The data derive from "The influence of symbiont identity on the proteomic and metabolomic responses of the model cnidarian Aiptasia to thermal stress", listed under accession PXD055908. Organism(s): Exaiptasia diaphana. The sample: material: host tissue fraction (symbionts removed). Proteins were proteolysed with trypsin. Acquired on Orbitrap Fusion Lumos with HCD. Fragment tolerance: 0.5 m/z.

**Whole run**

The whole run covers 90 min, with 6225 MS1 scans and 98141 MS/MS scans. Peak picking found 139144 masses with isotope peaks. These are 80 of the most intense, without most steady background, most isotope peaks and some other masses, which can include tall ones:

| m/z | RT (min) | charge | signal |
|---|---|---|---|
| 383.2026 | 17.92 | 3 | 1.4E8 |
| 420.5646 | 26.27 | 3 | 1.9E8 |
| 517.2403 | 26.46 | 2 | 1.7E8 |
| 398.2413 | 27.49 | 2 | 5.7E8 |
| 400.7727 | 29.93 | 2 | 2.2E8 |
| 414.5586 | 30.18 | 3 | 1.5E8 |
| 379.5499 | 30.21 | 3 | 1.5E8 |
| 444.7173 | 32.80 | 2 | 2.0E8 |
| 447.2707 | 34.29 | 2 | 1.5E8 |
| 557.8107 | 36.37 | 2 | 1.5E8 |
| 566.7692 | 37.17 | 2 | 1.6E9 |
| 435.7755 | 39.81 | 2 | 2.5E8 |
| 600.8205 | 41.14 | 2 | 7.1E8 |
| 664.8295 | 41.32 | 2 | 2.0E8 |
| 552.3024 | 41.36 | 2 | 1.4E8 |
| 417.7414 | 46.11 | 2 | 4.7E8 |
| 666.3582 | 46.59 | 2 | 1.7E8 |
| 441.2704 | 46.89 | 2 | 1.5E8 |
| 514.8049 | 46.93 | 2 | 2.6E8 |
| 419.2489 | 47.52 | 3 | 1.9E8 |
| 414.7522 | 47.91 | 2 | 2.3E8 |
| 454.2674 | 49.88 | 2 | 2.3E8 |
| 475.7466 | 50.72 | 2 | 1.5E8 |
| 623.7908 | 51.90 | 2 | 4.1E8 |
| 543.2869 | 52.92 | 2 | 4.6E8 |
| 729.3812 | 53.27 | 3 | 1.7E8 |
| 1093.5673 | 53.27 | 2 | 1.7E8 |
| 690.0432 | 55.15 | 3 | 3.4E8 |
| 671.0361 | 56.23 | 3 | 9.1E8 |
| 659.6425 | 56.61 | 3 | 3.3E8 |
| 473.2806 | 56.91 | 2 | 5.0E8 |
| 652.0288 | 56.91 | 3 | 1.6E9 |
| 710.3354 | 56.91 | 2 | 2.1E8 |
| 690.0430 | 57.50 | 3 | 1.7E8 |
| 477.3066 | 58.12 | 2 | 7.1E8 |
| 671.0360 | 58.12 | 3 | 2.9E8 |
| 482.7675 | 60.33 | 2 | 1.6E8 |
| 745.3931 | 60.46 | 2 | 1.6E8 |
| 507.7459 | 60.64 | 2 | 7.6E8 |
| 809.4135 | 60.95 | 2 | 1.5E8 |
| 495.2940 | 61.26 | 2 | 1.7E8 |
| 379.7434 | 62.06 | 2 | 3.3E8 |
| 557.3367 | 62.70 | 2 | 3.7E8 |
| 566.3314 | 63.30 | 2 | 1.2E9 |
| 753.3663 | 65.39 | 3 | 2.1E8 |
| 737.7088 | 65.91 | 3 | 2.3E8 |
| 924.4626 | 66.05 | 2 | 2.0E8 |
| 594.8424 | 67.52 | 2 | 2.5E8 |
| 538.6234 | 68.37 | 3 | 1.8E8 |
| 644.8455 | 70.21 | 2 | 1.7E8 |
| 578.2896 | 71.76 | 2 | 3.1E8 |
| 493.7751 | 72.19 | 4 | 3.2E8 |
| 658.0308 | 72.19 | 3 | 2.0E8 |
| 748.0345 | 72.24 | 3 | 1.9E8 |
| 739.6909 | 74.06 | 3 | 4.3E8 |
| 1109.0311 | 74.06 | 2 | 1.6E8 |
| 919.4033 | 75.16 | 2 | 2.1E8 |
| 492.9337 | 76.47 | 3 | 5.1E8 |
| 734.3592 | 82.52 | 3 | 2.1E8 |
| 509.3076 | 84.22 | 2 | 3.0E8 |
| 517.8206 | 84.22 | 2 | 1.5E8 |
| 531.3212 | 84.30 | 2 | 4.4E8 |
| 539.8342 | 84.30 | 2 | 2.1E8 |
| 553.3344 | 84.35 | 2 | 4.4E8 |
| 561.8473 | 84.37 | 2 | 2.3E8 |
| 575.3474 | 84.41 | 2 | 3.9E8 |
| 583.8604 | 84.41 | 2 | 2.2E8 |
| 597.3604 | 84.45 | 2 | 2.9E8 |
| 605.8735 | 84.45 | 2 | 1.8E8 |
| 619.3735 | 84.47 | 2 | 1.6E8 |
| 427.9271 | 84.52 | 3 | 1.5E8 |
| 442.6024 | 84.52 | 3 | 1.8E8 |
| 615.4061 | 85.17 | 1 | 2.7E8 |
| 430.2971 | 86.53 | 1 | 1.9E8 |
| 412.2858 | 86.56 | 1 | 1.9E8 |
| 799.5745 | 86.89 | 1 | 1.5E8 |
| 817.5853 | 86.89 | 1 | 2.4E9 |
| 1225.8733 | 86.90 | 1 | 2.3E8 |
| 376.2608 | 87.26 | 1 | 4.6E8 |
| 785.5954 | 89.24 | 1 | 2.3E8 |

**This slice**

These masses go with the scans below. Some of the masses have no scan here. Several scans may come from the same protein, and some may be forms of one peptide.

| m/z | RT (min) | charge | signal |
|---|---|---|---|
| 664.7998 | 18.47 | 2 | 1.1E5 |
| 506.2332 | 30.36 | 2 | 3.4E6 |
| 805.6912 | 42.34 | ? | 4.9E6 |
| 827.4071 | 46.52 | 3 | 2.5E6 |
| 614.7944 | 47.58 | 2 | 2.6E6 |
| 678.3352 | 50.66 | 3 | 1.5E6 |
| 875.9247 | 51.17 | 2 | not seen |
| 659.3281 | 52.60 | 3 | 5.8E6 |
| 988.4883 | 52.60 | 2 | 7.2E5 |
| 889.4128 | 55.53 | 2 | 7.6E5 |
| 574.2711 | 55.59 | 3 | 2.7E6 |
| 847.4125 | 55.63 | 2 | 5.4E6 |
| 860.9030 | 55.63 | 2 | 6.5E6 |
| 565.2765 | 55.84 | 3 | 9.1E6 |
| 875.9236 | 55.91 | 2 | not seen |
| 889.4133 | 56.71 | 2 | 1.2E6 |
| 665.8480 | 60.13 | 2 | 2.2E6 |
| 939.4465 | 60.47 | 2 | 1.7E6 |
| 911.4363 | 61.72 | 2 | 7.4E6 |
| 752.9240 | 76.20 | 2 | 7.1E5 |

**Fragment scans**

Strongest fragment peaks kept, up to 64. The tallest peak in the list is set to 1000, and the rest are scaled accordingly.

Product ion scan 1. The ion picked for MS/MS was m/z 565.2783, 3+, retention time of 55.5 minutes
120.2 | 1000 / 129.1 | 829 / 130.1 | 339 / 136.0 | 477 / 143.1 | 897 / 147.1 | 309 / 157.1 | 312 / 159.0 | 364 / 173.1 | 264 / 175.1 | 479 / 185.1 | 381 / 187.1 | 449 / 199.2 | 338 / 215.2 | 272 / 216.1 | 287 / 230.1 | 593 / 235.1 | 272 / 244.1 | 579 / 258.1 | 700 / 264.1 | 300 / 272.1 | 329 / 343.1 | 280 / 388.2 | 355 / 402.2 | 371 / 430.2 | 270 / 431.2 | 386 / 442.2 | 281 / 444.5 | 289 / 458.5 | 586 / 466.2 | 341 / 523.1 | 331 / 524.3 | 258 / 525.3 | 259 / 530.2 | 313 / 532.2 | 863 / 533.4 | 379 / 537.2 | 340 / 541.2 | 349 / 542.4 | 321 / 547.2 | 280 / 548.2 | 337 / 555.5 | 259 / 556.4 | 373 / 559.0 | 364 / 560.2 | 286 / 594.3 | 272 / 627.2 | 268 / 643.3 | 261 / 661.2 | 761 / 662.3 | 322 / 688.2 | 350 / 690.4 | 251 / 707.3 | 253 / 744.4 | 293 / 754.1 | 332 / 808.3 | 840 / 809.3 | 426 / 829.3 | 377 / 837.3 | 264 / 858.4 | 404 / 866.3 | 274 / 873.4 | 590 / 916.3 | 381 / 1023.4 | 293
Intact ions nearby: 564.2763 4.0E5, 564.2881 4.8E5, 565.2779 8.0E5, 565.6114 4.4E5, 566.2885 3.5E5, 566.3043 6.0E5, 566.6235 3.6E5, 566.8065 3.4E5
Call: ADALTAGASQFETNAAR, probability 0.99
Source protein: V-SNARE coiled-coil homology domain-containing protein (A0A913YAY5)
What each peak is: 120.2 [imm(F)], 157.1 [y1-18], 159.0 [a2], 175.1 [y1], 187.1 [b2], 216.1 [y4^2], 230.1 [a3], 258.1 [b3], 343.1 [a4], 431.2 [y4], 525.3 [b6-18], 532.2 [y5], 533.4 [y5 13C], 548.2 [y10^2], 643.3 [y6-18], 661.2 [y6], 808.3 [y7], 809.3 [y7 13C], 1023.4 [y9]

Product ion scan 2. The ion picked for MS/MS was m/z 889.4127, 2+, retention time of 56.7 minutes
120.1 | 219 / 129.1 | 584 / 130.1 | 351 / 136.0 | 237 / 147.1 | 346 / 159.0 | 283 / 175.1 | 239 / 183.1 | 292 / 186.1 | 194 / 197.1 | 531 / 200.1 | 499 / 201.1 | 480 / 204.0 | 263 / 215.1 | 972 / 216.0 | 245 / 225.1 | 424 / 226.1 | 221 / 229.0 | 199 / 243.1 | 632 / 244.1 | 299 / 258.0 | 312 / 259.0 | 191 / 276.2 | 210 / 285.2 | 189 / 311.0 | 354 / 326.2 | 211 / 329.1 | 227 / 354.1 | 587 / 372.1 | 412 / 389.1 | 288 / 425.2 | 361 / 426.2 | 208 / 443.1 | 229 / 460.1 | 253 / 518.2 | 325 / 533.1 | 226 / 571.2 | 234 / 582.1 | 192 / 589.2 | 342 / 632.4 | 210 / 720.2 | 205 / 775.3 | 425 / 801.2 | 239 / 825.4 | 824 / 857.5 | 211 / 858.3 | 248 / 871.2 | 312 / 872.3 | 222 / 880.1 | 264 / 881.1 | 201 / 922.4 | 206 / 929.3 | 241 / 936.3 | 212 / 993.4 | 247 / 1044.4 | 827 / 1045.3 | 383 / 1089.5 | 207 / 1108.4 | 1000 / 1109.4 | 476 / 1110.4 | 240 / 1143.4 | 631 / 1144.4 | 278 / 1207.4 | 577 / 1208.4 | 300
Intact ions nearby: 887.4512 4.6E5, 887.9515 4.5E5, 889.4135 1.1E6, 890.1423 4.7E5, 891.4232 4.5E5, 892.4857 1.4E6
Call: ELEAQVDAM[Oxidation]E[Carbamidomethyl]AELEK, probability 0.75; else something else, probability 0.25
Source protein: Tropomyosin (A0A913Y901), if the peptide is right
What each peak is: 147.1 [y1], 215.1 [a2], 225.1 [b2-18], 243.1 [b2], 276.2 [y2], 354.1 [b3-18], 372.1 [b3], 389.1 [y3], 425.2 [b4-18], 443.1 [b4], 518.2 [y4], 571.2 [b5], 589.2 [y5], 775.3 [y6], 922.4 [y7], 993.4 [y8], 1108.4 [y9], 1109.4 [y9 13C], 1207.4 [y10], 1208.4 [y10 13C]

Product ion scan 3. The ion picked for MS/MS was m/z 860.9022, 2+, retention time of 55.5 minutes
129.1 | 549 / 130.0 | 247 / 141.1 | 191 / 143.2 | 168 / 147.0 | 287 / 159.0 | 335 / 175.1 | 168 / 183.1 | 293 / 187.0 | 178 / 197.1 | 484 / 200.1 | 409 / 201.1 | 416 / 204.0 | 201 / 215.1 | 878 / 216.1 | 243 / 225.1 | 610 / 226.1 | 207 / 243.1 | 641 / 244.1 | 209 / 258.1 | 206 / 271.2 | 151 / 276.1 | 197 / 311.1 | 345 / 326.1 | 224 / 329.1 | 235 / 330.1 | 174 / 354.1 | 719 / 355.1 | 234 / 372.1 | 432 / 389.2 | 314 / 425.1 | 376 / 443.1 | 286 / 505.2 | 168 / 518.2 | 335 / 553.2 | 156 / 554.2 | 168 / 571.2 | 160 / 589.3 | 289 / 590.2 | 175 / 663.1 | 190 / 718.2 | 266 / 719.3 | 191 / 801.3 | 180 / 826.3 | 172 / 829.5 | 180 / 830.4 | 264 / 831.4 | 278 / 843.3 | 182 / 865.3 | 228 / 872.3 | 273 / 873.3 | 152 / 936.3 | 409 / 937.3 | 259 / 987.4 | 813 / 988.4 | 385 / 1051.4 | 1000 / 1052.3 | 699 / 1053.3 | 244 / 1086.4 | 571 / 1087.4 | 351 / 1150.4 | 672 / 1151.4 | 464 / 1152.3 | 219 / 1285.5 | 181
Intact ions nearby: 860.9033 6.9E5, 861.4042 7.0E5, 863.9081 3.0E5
Call: ELEAQVDAM[Oxidation]EAELEK, probability 0.99
Source protein: Tropomyosin (A0A913Y901)
What each peak is: 129.1 [y1-18], 147.0 [y1], 215.1 [a2], 225.1 [b2-18], 243.1 [b2], 258.1 [y2-18], 276.1 [y2], 354.1 [b3-18], 355.1 [b3-18 13C], 372.1 [b3], 389.2 [y3], 425.1 [b4-18], 443.1 [b4], 518.2 [y4], 553.2 [b5-18], 554.2 [b5-17], 571.2 [b5 or y5-18], 589.3 [y5], 718.2 [y6], 865.3 [y7], 936.3 [y8], 937.3 [y8 13C], 1051.4 [y9], 1052.3 [y9 13C], 1150.4 [y10], 1151.4 [y10 13C]

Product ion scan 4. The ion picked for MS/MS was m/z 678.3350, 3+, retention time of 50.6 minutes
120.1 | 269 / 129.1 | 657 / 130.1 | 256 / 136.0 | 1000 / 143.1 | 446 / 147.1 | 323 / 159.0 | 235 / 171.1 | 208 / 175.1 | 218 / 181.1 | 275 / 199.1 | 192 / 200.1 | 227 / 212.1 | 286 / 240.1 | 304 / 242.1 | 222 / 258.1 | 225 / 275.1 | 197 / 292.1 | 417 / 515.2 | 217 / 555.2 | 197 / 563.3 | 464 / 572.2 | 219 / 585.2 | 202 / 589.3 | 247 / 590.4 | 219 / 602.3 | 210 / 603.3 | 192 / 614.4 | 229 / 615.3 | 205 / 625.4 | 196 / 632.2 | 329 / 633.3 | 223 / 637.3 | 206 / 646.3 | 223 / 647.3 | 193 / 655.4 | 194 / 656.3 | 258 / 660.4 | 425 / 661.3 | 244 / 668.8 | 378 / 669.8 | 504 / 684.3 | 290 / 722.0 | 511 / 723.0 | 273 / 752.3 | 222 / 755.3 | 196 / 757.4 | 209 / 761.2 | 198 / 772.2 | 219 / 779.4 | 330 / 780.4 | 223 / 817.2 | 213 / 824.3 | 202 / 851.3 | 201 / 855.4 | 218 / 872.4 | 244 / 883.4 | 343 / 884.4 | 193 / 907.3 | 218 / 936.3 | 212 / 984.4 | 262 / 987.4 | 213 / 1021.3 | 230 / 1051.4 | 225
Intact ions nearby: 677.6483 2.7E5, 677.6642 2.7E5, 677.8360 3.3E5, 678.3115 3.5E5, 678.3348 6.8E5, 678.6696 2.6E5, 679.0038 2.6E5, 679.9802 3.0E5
Call: VRE[Carbamidomethyl]LEAQVDAM[Oxidation]EAELEK, probability 0.35; else [Carbamidomethyl]-VRELEAQVDAM[Oxidation]EAELEK, probability 0.25; else VRELE[Carbamidomethyl]AQVDAM[Oxidation]EAELEK, probability 0.10; else something else, probability 0.30
The peaks do not settle the modification site.
Source protein: Tropomyosin (A0A913Y901), if the peptide is right
What each peak is, taking the likeliest candidate: 147.1 [y1], 258.1 [y2-18], 555.2 [b4], 572.2 [y5-17], 585.2 [b10^2], 589.3 [y5], 684.3 [b5], 755.3 [b6], 883.4 [b7], 884.4 [b7 13C], 936.3 [y8], 1051.4 [y9]

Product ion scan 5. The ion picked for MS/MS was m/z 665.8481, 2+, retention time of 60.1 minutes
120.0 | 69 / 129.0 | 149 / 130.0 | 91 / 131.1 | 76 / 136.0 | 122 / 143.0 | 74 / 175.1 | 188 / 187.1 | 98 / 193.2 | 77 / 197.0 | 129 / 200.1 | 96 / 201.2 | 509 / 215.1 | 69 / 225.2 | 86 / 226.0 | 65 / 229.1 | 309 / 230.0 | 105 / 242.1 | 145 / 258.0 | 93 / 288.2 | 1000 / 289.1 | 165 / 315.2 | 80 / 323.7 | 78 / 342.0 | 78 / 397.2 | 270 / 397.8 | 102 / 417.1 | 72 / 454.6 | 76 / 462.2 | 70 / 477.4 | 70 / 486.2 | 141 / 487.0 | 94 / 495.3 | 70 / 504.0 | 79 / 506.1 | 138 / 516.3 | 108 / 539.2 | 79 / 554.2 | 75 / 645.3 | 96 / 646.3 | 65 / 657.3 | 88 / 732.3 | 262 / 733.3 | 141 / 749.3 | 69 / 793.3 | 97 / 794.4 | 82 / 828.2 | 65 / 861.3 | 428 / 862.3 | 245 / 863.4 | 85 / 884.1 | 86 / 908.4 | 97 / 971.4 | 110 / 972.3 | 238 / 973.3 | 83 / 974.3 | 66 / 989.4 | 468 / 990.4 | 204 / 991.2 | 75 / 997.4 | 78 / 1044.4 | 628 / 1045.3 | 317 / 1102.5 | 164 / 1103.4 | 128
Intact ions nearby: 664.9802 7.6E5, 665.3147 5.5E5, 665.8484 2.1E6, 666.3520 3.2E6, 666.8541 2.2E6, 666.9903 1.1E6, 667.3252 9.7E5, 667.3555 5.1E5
Call: DIIQESEVIER, probability 0.99
Source protein: Uncharacterized protein (A0A913YQU4)
What each peak is: 175.1 [y1], 201.2 [a2], 229.1 [b2], 342.0 [b3], 417.1 [y3], 486.2 [y8-18^2], 495.3 [y8^2], 516.3 [y4], 645.3 [y5], 732.3 [y6], 733.3 [y6 13C], 861.3 [y7], 862.3 [y7 13C], 971.4 [y8-18], 989.4 [y8], 990.4 [y8 13C], 1102.5 [y9], 1103.4 [y9 13C]

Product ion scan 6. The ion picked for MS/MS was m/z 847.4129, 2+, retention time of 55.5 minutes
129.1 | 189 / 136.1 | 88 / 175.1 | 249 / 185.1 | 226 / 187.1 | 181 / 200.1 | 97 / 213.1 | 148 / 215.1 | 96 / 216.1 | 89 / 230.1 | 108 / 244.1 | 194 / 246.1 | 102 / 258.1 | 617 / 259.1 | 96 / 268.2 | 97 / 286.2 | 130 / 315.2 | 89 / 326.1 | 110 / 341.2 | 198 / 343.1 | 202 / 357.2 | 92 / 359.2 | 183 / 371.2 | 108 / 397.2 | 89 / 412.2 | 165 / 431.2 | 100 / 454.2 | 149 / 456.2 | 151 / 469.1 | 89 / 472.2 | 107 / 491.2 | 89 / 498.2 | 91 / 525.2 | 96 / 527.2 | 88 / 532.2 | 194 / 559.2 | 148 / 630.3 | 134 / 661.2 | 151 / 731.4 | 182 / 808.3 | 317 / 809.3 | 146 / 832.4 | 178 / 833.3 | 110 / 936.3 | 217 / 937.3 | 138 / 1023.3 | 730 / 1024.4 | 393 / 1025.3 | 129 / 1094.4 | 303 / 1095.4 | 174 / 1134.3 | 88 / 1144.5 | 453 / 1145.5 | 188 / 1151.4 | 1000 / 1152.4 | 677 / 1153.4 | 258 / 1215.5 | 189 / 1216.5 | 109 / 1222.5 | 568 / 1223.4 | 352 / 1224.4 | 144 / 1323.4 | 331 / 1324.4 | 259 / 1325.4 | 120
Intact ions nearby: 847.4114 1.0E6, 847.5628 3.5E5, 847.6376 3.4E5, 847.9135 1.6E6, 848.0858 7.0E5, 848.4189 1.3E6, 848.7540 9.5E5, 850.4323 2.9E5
Same neutral mass as scan 1, in a different charge state and at about the same time. Recurring here: that scan's b3, y1, y4, y5, y6, y7 and y9.
Call: ADALTAGASQFETNAAR, probability 0.99
Source protein: V-SNARE coiled-coil homology domain-containing protein (A0A913YAY5)
What each peak is: 175.1 [y1], 230.1 [a3], 246.1 [y2], 258.1 [b3], 343.1 [a4], 371.2 [b4], 431.2 [y4], 454.2 [b5-18], 472.2 [b5], 525.2 [b6-18], 532.2 [y5], 661.2 [y6], 808.3 [y7], 809.3 [y7 13C], 936.3 [y8], 937.3 [y8 13C], 1023.3 [y9], 1024.4 [y9 13C], 1094.4 [y10], 1095.4 [y10 13C], 1144.5 [b12-18], 1145.5 [b12-18 13C], 1151.4 [y11], 1152.4 [y11 13C], 1222.5 [y12], 1223.4 [y12 13C], 1323.4 [y13], 1324.4 [y13 13C]

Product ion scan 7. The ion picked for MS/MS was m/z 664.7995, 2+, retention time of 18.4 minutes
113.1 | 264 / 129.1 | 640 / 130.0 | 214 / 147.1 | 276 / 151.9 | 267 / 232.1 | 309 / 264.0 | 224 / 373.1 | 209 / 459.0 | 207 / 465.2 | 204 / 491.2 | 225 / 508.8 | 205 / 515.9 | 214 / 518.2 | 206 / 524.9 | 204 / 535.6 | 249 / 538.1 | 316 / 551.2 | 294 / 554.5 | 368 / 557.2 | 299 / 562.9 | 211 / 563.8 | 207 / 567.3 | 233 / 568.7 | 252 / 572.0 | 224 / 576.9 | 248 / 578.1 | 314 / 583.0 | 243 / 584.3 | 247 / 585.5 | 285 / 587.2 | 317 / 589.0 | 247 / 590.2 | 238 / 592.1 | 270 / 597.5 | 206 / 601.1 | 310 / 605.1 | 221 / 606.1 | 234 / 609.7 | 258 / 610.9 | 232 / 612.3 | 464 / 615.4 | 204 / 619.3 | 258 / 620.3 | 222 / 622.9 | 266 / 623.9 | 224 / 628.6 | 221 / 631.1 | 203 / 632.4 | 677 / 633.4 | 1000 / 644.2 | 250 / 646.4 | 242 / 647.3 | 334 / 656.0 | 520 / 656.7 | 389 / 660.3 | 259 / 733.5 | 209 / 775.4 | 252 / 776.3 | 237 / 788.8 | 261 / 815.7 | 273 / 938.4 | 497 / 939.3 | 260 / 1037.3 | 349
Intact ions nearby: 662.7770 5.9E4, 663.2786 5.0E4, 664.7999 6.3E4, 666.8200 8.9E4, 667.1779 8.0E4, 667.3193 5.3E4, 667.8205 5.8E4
Call: [Carbamidomethyl]-M[Oxidation]SVYDANKDGR, probability 0.80; else something else, probability 0.20
Source protein: EF-hand domain-containing protein (A0A913XLD1), if the peptide is right
What each peak is: 232.1 [y2], 264.0 [a2], 373.1 [b3-18], 562.9 [y10^2], 656.0 [prec-18^2], 656.7 [prec-17^2], 660.3 [y6], 775.4 [y7], 938.4 [y8], 939.3 [y8 13C], 1037.3 [y9]

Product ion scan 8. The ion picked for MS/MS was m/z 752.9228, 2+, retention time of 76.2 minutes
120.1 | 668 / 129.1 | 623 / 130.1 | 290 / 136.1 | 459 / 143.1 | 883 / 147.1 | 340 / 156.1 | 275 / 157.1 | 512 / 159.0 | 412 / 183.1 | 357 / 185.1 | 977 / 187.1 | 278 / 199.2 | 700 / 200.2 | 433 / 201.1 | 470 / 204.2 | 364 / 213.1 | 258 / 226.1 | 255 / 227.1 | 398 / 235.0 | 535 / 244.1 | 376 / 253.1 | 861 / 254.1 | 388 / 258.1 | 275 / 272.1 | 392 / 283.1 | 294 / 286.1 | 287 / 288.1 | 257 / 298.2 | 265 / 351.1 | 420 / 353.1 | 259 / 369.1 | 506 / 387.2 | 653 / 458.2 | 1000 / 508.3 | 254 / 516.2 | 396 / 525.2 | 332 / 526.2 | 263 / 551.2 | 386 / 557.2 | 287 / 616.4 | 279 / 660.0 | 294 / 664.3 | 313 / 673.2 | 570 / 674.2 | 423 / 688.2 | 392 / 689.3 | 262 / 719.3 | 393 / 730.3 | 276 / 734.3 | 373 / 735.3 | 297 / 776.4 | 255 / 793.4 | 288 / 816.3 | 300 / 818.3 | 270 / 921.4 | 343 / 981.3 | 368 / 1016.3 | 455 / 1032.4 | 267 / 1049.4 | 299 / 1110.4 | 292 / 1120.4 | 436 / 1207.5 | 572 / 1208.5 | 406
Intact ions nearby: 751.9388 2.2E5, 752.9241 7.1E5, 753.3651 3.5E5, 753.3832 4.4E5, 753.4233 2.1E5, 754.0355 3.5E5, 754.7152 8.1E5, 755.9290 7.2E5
Call: ALLSAQQELSLFGK, probability 0.99
Source protein: Exocyst complex component 8 (A0A913XMQ1)
What each peak is: 120.1 [imm(F)], 147.1 [y1], 157.1 [a2], 185.1 [b2], 187.1 [y2-17], 204.2 [y2], 298.2 [b3], 351.1 [y3], 525.2 [y9^2], 551.2 [y5], 664.3 [y6], 776.4 [y7-17], 793.4 [y7], 921.4 [y8], 1032.4 [y9-17], 1049.4 [y9], 1120.4 [y10], 1207.5 [y11], 1208.5 [y11 13C]

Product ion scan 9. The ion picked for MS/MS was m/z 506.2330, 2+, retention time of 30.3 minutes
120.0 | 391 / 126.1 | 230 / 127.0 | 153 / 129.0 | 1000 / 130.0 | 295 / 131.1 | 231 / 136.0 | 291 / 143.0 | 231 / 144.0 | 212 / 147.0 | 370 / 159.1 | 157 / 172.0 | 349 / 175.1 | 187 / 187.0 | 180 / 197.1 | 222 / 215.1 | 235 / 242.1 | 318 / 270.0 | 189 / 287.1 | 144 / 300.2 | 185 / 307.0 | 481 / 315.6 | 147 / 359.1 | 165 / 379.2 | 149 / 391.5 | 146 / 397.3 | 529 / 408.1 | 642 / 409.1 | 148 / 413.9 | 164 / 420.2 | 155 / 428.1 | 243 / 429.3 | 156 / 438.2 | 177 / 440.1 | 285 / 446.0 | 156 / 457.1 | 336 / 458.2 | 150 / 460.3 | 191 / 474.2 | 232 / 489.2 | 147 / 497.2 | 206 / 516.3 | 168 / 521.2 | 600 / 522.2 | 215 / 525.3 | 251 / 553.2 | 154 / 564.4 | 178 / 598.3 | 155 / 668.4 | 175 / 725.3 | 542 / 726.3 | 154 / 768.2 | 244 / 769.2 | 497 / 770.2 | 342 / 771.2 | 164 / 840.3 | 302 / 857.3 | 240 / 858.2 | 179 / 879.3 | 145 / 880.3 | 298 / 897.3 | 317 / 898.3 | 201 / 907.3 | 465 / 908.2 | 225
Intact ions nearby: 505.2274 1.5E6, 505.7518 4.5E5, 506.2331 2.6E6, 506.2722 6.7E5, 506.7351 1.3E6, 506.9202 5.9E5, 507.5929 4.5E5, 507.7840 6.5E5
Call: NGDGFITC[Carbamidomethyl]K, probability 0.99
Source protein: EF-hand domain-containing protein (A0A913XLD1)
What each peak is: 120.0 [imm(F)], 129.0 [y1-18], 147.0 [y1], 172.0 [b2], 270.0 [b3-17], 287.1 [b3], 307.0 [y2], 408.1 [y3], 409.1 [y3 13C], 474.2 [b5-17], 497.2 [prec-18^2], 521.2 [y4], 522.2 [y4 13C], 668.4 [y5], 725.3 [y6], 726.3 [y6 13C], 840.3 [y7], 879.3 [y8-18], 880.3 [y8-17], 897.3 [y8], 898.3 [y8 13C]

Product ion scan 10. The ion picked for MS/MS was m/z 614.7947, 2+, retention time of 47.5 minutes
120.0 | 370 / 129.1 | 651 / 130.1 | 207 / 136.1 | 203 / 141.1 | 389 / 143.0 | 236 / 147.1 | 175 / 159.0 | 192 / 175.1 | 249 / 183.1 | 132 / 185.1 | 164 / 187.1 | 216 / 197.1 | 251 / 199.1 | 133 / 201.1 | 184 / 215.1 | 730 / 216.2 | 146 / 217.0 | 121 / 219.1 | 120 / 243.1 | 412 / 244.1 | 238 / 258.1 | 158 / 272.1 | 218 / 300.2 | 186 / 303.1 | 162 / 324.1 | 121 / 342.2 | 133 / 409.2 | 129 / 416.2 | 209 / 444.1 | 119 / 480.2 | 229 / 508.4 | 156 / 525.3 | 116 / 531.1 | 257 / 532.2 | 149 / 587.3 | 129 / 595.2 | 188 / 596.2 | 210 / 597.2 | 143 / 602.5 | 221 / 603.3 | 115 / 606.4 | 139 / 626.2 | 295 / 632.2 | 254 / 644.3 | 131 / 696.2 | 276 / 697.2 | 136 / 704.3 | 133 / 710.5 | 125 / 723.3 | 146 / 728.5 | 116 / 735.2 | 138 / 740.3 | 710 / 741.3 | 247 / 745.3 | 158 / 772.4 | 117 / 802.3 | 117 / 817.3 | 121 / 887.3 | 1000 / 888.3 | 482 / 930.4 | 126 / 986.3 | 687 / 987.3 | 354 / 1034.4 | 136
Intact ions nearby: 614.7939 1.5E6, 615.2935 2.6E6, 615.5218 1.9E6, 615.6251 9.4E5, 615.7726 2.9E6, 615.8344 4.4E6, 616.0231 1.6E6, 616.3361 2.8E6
Call: EIVFNC[Carbamidomethyl]YQR, probability 0.99
Source protein: Glutathione S-transferase 3, mitochondrial (A0A913XX51)
What each peak is: 120.0 [imm(F)], 136.1 [imm(Y)], 175.1 [y1], 215.1 [a2], 243.1 [b2], 303.1 [y2], 324.1 [b3-18], 342.2 [b3], 444.1 [y6^2], 626.2 [y4], 723.3 [y5-17], 740.3 [y5], 741.3 [y5 13C], 745.3 [b6-18], 887.3 [y6], 888.3 [y6 13C], 986.3 [y7], 987.3 [y7 13C]

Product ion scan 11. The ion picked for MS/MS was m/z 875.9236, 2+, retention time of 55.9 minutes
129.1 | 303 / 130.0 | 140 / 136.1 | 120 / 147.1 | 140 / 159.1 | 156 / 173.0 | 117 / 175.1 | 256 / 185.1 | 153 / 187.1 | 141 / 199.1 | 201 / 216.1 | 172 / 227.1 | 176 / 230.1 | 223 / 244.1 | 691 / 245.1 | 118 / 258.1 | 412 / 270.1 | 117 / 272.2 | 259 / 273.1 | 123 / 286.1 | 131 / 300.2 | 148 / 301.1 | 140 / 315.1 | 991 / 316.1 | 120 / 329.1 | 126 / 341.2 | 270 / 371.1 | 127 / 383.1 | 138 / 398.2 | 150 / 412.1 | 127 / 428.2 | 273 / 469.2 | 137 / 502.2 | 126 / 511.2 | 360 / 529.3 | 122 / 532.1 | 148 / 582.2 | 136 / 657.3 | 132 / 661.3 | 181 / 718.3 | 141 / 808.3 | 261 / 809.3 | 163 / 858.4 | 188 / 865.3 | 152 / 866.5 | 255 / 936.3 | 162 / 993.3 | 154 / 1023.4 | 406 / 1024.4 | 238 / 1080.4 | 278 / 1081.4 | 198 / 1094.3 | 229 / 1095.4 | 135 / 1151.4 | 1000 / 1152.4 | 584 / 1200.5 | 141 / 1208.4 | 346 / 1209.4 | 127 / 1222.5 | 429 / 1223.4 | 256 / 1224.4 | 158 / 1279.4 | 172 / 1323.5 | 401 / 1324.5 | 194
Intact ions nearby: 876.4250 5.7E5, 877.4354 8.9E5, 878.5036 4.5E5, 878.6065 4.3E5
Against scan 1, this peptide measures about 57.02 Da heavier. Shared peaks include that scan's y1, y5, y6, y7 and y9. Moved by the same mass: that scan's b2 to 244.1, b3 to 315.1.
Call: [Carbamidomethyl]-ADALTAGASQFETNAAR, probability 0.80; else AD[Carbamidomethyl]ALTAGASQFETNAAR, probability 0.05
The peaks do not settle the modification site.
Source protein: V-SNARE coiled-coil homology domain-containing protein (A0A913YAY5)
What each peak is, taking the likeliest candidate: 129.1 [b1], 175.1 [y1], 216.1 [a2], 244.1 [b2], 315.1 [b3], 428.2 [b4], 511.2 [b5-18], 529.3 [b5], 532.1 [y5], 582.2 [b6-18], 657.3 [b7], 661.3 [y6], 808.3 [y7], 809.3 [y7 13C], 936.3 [y8], 1023.4 [y9], 1024.4 [y9 13C], 1094.3 [y10], 1095.4 [y10 13C], 1151.4 [y11], 1152.4 [y11 13C], 1222.5 [y12], 1223.4 [y12 13C], 1323.5 [y13], 1324.5 [y13 13C]

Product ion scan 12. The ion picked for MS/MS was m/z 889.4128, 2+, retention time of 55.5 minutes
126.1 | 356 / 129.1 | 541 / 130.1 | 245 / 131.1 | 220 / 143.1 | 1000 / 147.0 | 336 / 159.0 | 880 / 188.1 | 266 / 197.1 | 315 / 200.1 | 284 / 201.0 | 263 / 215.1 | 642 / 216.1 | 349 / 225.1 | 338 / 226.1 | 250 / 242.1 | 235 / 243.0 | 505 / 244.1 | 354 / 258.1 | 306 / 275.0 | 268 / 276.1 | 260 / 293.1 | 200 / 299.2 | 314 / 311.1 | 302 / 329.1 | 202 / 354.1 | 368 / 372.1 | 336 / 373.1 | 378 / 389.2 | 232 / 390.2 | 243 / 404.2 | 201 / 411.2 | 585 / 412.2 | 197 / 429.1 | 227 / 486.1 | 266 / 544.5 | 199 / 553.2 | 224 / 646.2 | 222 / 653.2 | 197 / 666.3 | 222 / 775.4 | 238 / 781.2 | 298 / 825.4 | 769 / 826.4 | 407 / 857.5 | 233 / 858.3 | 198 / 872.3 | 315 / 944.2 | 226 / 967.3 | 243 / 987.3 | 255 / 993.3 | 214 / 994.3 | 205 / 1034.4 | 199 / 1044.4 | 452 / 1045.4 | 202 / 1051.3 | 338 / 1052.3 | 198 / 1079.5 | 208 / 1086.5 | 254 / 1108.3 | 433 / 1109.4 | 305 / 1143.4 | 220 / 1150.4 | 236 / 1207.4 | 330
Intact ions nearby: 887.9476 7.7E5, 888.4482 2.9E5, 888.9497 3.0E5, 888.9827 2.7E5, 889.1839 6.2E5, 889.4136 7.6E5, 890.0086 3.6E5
Compared with scan 3, this peptide measures about 57.02 Da heavier. The peaks in common include that scan's b2, b3, y1 and y3. Shifted by that mass: scan 3's y5 to 646.2, y6 to 775.4, y8 to 993.3, y9 to 1108.3, y10 to 1207.4.
Call: ELEAQVDAM[Oxidation]EAE[Carbamidomethyl]LEK, probability 0.70; else ELEAQVDAM[Oxidation]E[Carbamidomethyl]AELEK, probability 0.05; else something else, probability 0.25
The peaks do not settle the modification site.
Source protein: Tropomyosin (A0A913Y901), if the peptide is right
What each peak is, taking the likeliest candidate: 129.1 [y1-18], 147.0 [y1], 215.1 [a2], 225.1 [b2-18], 243.0 [b2], 354.1 [b3-18], 372.1 [b3], 389.2 [y3], 553.2 [b5-18], 646.2 [y5], 653.2 [b6-17], 775.4 [y6], 993.3 [y8], 1108.3 [y9], 1109.4 [y9 13C], 1207.4 [y10]

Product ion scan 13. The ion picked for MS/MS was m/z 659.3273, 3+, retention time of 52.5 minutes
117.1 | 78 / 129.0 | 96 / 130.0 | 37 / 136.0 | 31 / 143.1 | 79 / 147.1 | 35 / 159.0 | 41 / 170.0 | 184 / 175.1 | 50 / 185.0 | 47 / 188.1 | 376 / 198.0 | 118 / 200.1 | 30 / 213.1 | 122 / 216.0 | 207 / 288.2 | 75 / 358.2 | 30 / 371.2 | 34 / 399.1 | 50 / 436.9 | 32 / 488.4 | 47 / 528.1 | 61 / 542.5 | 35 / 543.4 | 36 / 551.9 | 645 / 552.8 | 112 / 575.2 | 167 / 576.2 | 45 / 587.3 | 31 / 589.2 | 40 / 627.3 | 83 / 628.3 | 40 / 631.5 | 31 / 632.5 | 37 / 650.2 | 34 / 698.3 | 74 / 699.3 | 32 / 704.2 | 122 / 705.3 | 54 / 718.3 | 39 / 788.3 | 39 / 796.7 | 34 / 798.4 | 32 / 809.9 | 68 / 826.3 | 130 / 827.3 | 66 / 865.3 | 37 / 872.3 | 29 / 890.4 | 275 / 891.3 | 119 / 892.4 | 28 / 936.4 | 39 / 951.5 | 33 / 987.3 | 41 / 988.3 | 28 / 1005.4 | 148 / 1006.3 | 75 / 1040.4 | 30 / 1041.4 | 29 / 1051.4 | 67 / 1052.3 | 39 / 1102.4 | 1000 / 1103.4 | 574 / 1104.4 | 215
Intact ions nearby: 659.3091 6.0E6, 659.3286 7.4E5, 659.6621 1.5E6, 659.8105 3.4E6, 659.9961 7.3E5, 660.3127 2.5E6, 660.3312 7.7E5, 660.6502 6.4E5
Against scan 3, the neutral mass is about 255.17 Da heavier. Shared peaks include that scan's y1, y5, y6, y7, y8 and y9. Shifted by that mass: that scan's b3 to 627.3 (b5 here), b4 to 698.3 (b6 here).
Call: VRELEAQVDAM[Oxidation]EAELEK, probability 0.90
Source protein: Tropomyosin (A0A913Y901)
What each peak is: 129.0 [y1-18 or b2^2], 147.1 [y1], 371.2 [y3-18], 589.2 [y5], 627.3 [b5], 628.3 [b5 13C], 698.3 [b6], 699.3 [b6 13C], 718.3 [y6], 826.3 [b7], 827.3 [b7 13C], 865.3 [y7], 936.4 [y8], 1040.4 [b9], 1051.4 [y9], 1052.3 [y9 13C]

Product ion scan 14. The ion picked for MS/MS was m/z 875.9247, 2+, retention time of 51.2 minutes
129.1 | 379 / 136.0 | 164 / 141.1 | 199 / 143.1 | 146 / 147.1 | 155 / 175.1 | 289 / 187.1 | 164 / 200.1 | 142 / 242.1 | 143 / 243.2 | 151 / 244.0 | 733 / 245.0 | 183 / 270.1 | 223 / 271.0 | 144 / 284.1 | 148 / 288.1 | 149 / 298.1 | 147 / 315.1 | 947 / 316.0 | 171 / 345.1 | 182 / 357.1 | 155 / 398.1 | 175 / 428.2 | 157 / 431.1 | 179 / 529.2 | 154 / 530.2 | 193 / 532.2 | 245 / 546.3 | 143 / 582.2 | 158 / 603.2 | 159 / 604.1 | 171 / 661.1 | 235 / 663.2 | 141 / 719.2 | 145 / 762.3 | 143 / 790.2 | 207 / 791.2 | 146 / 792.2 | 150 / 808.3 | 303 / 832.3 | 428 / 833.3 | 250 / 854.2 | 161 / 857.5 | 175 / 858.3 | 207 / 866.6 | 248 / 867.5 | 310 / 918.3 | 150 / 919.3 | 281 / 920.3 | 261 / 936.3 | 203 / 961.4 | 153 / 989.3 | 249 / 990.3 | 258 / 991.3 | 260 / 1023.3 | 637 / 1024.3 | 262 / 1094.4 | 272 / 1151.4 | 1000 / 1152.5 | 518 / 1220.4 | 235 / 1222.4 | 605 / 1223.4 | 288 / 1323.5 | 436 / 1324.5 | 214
Relative to scan 1, the neutral mass is about 57.02 Da heavier. Recurring here: that scan's y1, y4, y5, y6, y7 and y9. Moved by the same mass: that scan's b2 to 244.0, b3 to 315.1.
Call: [Carbamidomethyl]-ADALTAGASQFETNAAR, probability 0.70; else AD[Carbamidomethyl]ALTAGASQFETNAAR, probability 0.15
The peaks do not settle the modification site.
Source protein: V-SNARE coiled-coil homology domain-containing protein (A0A913YAY5)
What each peak is, taking the likeliest candidate: 129.1 [b1], 175.1 [y1], 244.0 [b2], 315.1 [b3], 428.2 [b4], 431.1 [y4], 529.2 [b5], 532.2 [y5], 582.2 [b6-18], 661.1 [y6], 808.3 [y7], 918.3 [y8-18], 919.3 [y8-17], 936.3 [y8], 1023.3 [y9], 1024.3 [y9 13C], 1094.4 [y10], 1151.4 [y11], 1152.5 [y11 13C], 1222.4 [y12], 1223.4 [y12 13C], 1323.5 [y13], 1324.5 [y13 13C]

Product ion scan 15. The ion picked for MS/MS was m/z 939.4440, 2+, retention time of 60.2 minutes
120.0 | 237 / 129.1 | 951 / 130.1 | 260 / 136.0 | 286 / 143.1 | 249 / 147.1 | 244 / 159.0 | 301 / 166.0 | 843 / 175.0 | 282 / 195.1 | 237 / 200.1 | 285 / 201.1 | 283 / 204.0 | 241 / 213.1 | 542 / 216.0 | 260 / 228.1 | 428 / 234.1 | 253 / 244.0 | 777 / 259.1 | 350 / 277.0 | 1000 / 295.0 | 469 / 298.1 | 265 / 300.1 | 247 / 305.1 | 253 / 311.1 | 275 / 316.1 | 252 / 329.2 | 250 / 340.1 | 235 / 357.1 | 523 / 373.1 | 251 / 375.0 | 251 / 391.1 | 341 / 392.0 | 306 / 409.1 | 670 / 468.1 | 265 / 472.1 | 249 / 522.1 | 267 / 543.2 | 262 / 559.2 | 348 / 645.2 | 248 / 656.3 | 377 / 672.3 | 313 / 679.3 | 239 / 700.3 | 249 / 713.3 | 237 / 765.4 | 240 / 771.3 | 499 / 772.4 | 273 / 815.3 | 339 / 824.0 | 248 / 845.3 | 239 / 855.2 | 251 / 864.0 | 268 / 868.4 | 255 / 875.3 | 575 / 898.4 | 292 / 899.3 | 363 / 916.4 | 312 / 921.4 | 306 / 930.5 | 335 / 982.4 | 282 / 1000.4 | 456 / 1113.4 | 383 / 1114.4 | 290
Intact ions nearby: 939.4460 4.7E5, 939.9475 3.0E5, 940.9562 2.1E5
Call: VKEE[Carbamidomethyl]LDQTLNELNEM[Oxidation], probability 0.50; else VKE[Carbamidomethyl]ELDQTLNELNEM[Oxidation], probability 0.15; else [Carbamidomethyl]-VKEELDQTLNELNEM[Oxidation], probability 0.05; else something else, probability 0.30
The peaks do not settle the modification site.
Source protein: Tropomyosin (A0A913Y901), if the peptide is right
What each peak is, taking the likeliest candidate: 166.0 [y1], 200.1 [a2], 228.1 [b2], 295.0 [y2], 329.2 [a3], 340.1 [b3-17], 357.1 [b3], 409.1 [y3], 522.1 [y4], 543.2 [b4], 656.3 [b5], 771.3 [b6], 772.4 [b6 13C], 899.3 [b7], 930.5 [prec-18^2], 982.4 [b8-18], 1000.4 [b8], 1113.4 [b9], 1114.4 [b9 13C]

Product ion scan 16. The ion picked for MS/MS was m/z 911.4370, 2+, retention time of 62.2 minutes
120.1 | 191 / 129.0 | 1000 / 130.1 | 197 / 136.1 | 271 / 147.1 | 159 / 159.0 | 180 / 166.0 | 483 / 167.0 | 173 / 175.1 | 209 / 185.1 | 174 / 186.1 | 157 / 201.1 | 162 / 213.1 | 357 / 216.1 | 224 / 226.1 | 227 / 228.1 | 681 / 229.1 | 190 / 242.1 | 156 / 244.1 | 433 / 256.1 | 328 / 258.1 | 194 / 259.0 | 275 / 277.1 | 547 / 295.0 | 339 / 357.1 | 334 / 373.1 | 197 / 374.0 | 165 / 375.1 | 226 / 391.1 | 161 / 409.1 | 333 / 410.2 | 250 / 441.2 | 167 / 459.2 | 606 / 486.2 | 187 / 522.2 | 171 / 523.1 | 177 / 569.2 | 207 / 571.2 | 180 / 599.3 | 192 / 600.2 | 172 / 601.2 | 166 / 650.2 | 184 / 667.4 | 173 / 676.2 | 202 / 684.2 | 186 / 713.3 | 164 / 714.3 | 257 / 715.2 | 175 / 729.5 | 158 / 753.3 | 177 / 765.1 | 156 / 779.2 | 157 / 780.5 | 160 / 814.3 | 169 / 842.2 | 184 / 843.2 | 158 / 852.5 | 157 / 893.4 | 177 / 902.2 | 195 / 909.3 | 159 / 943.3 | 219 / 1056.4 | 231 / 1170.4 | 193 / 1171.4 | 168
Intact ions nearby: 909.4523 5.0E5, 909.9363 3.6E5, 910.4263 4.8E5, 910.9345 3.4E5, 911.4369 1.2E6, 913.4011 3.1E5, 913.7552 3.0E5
Call: VKEELDQTLNELNEM[Oxidation] picked at isotope +1, probability 0.99
Source protein: Tropomyosin (A0A913Y901)
What each peak is: 166.0 [y1], 228.1 [b2], 295.0 [y2], 357.1 [b3], 409.1 [y3], 486.2 [b4], 522.2 [y4], 571.2 [a5], 599.3 [b5], 714.3 [b6], 765.1 [y6], 814.3 [a7], 943.3 [b8], 1056.4 [b9], 1170.4 [b10], 1171.4 [b10 13C]

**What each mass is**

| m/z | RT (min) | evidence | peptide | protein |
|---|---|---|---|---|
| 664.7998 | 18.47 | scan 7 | [Carbamidomethyl]-M[Oxidation]SVYDANKDGR (uncertain) | EF-hand domain-containing protein (A0A913XLD1), if the peptide is right |
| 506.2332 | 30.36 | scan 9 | NGDGFITC[Carbamidomethyl]K | EF-hand domain-containing protein (A0A913XLD1) |
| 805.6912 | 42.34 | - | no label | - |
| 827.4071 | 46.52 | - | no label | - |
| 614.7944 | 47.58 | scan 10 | EIVFNC[Carbamidomethyl]YQR | Glutathione S-transferase 3, mitochondrial (A0A913XX51) |
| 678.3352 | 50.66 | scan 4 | VRE[Carbamidomethyl]LEAQVDAM[Oxidation]EAELEK (only a guess) | Tropomyosin (A0A913Y901), if the peptide is right |
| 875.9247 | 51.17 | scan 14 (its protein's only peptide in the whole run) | [Carbamidomethyl]-ADALTAGASQFETNAAR (site uncertain) | V-SNARE coiled-coil homology domain-containing protein (A0A913YAY5) (rests on one peptide) |
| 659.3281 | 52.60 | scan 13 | VRELEAQVDAM[Oxidation]EAELEK | Tropomyosin (A0A913Y901) |
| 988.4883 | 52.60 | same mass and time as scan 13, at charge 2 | VRELEAQVDAM[Oxidation]EAELEK | Tropomyosin (A0A913Y901) |
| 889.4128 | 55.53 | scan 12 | ELEAQVDAM[Oxidation]EAE[Carbamidomethyl]LEK (uncertain) | Tropomyosin (A0A913Y901), if the peptide is right |
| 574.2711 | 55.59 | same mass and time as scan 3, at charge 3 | ELEAQVDAM[Oxidation]EAELEK | Tropomyosin (A0A913Y901) |
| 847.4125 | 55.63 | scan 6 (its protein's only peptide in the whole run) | ADALTAGASQFETNAAR | V-SNARE coiled-coil homology domain-containing protein (A0A913YAY5) (rests on one peptide) |
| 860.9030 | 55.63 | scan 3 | ELEAQVDAM[Oxidation]EAELEK | Tropomyosin (A0A913Y901) |
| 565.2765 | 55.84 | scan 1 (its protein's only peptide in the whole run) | ADALTAGASQFETNAAR | V-SNARE coiled-coil homology domain-containing protein (A0A913YAY5) (rests on one peptide) |
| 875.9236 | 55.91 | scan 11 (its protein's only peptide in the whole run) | [Carbamidomethyl]-ADALTAGASQFETNAAR (site uncertain) | V-SNARE coiled-coil homology domain-containing protein (A0A913YAY5) (rests on one peptide) |
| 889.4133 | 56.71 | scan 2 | ELEAQVDAM[Oxidation]E[Carbamidomethyl]AELEK (uncertain) | Tropomyosin (A0A913Y901), if the peptide is right |
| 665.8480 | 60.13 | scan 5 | DIIQESEVIER | Uncharacterized protein (A0A913YQU4) |
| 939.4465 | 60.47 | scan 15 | VKEE[Carbamidomethyl]LDQTLNELNEM[Oxidation] (uncertain) | Tropomyosin (A0A913Y901), if the peptide is right |
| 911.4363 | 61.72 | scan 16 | VKEELDQTLNELNEM[Oxidation] picked at isotope +1 | Tropomyosin (A0A913Y901) |
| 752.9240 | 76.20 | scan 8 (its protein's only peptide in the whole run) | ALLSAQQELSLFGK | Exocyst complex component 8 (A0A913XMQ1) (rests on one peptide) |

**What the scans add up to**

- Scans 3, 13 and 16: 3 peptides of Tropomyosin (A0A913Y901). These scans cover residues 204-220 and 228-242 of its 242 residues. Scans 2, 4, 12 and 15 may belong here too.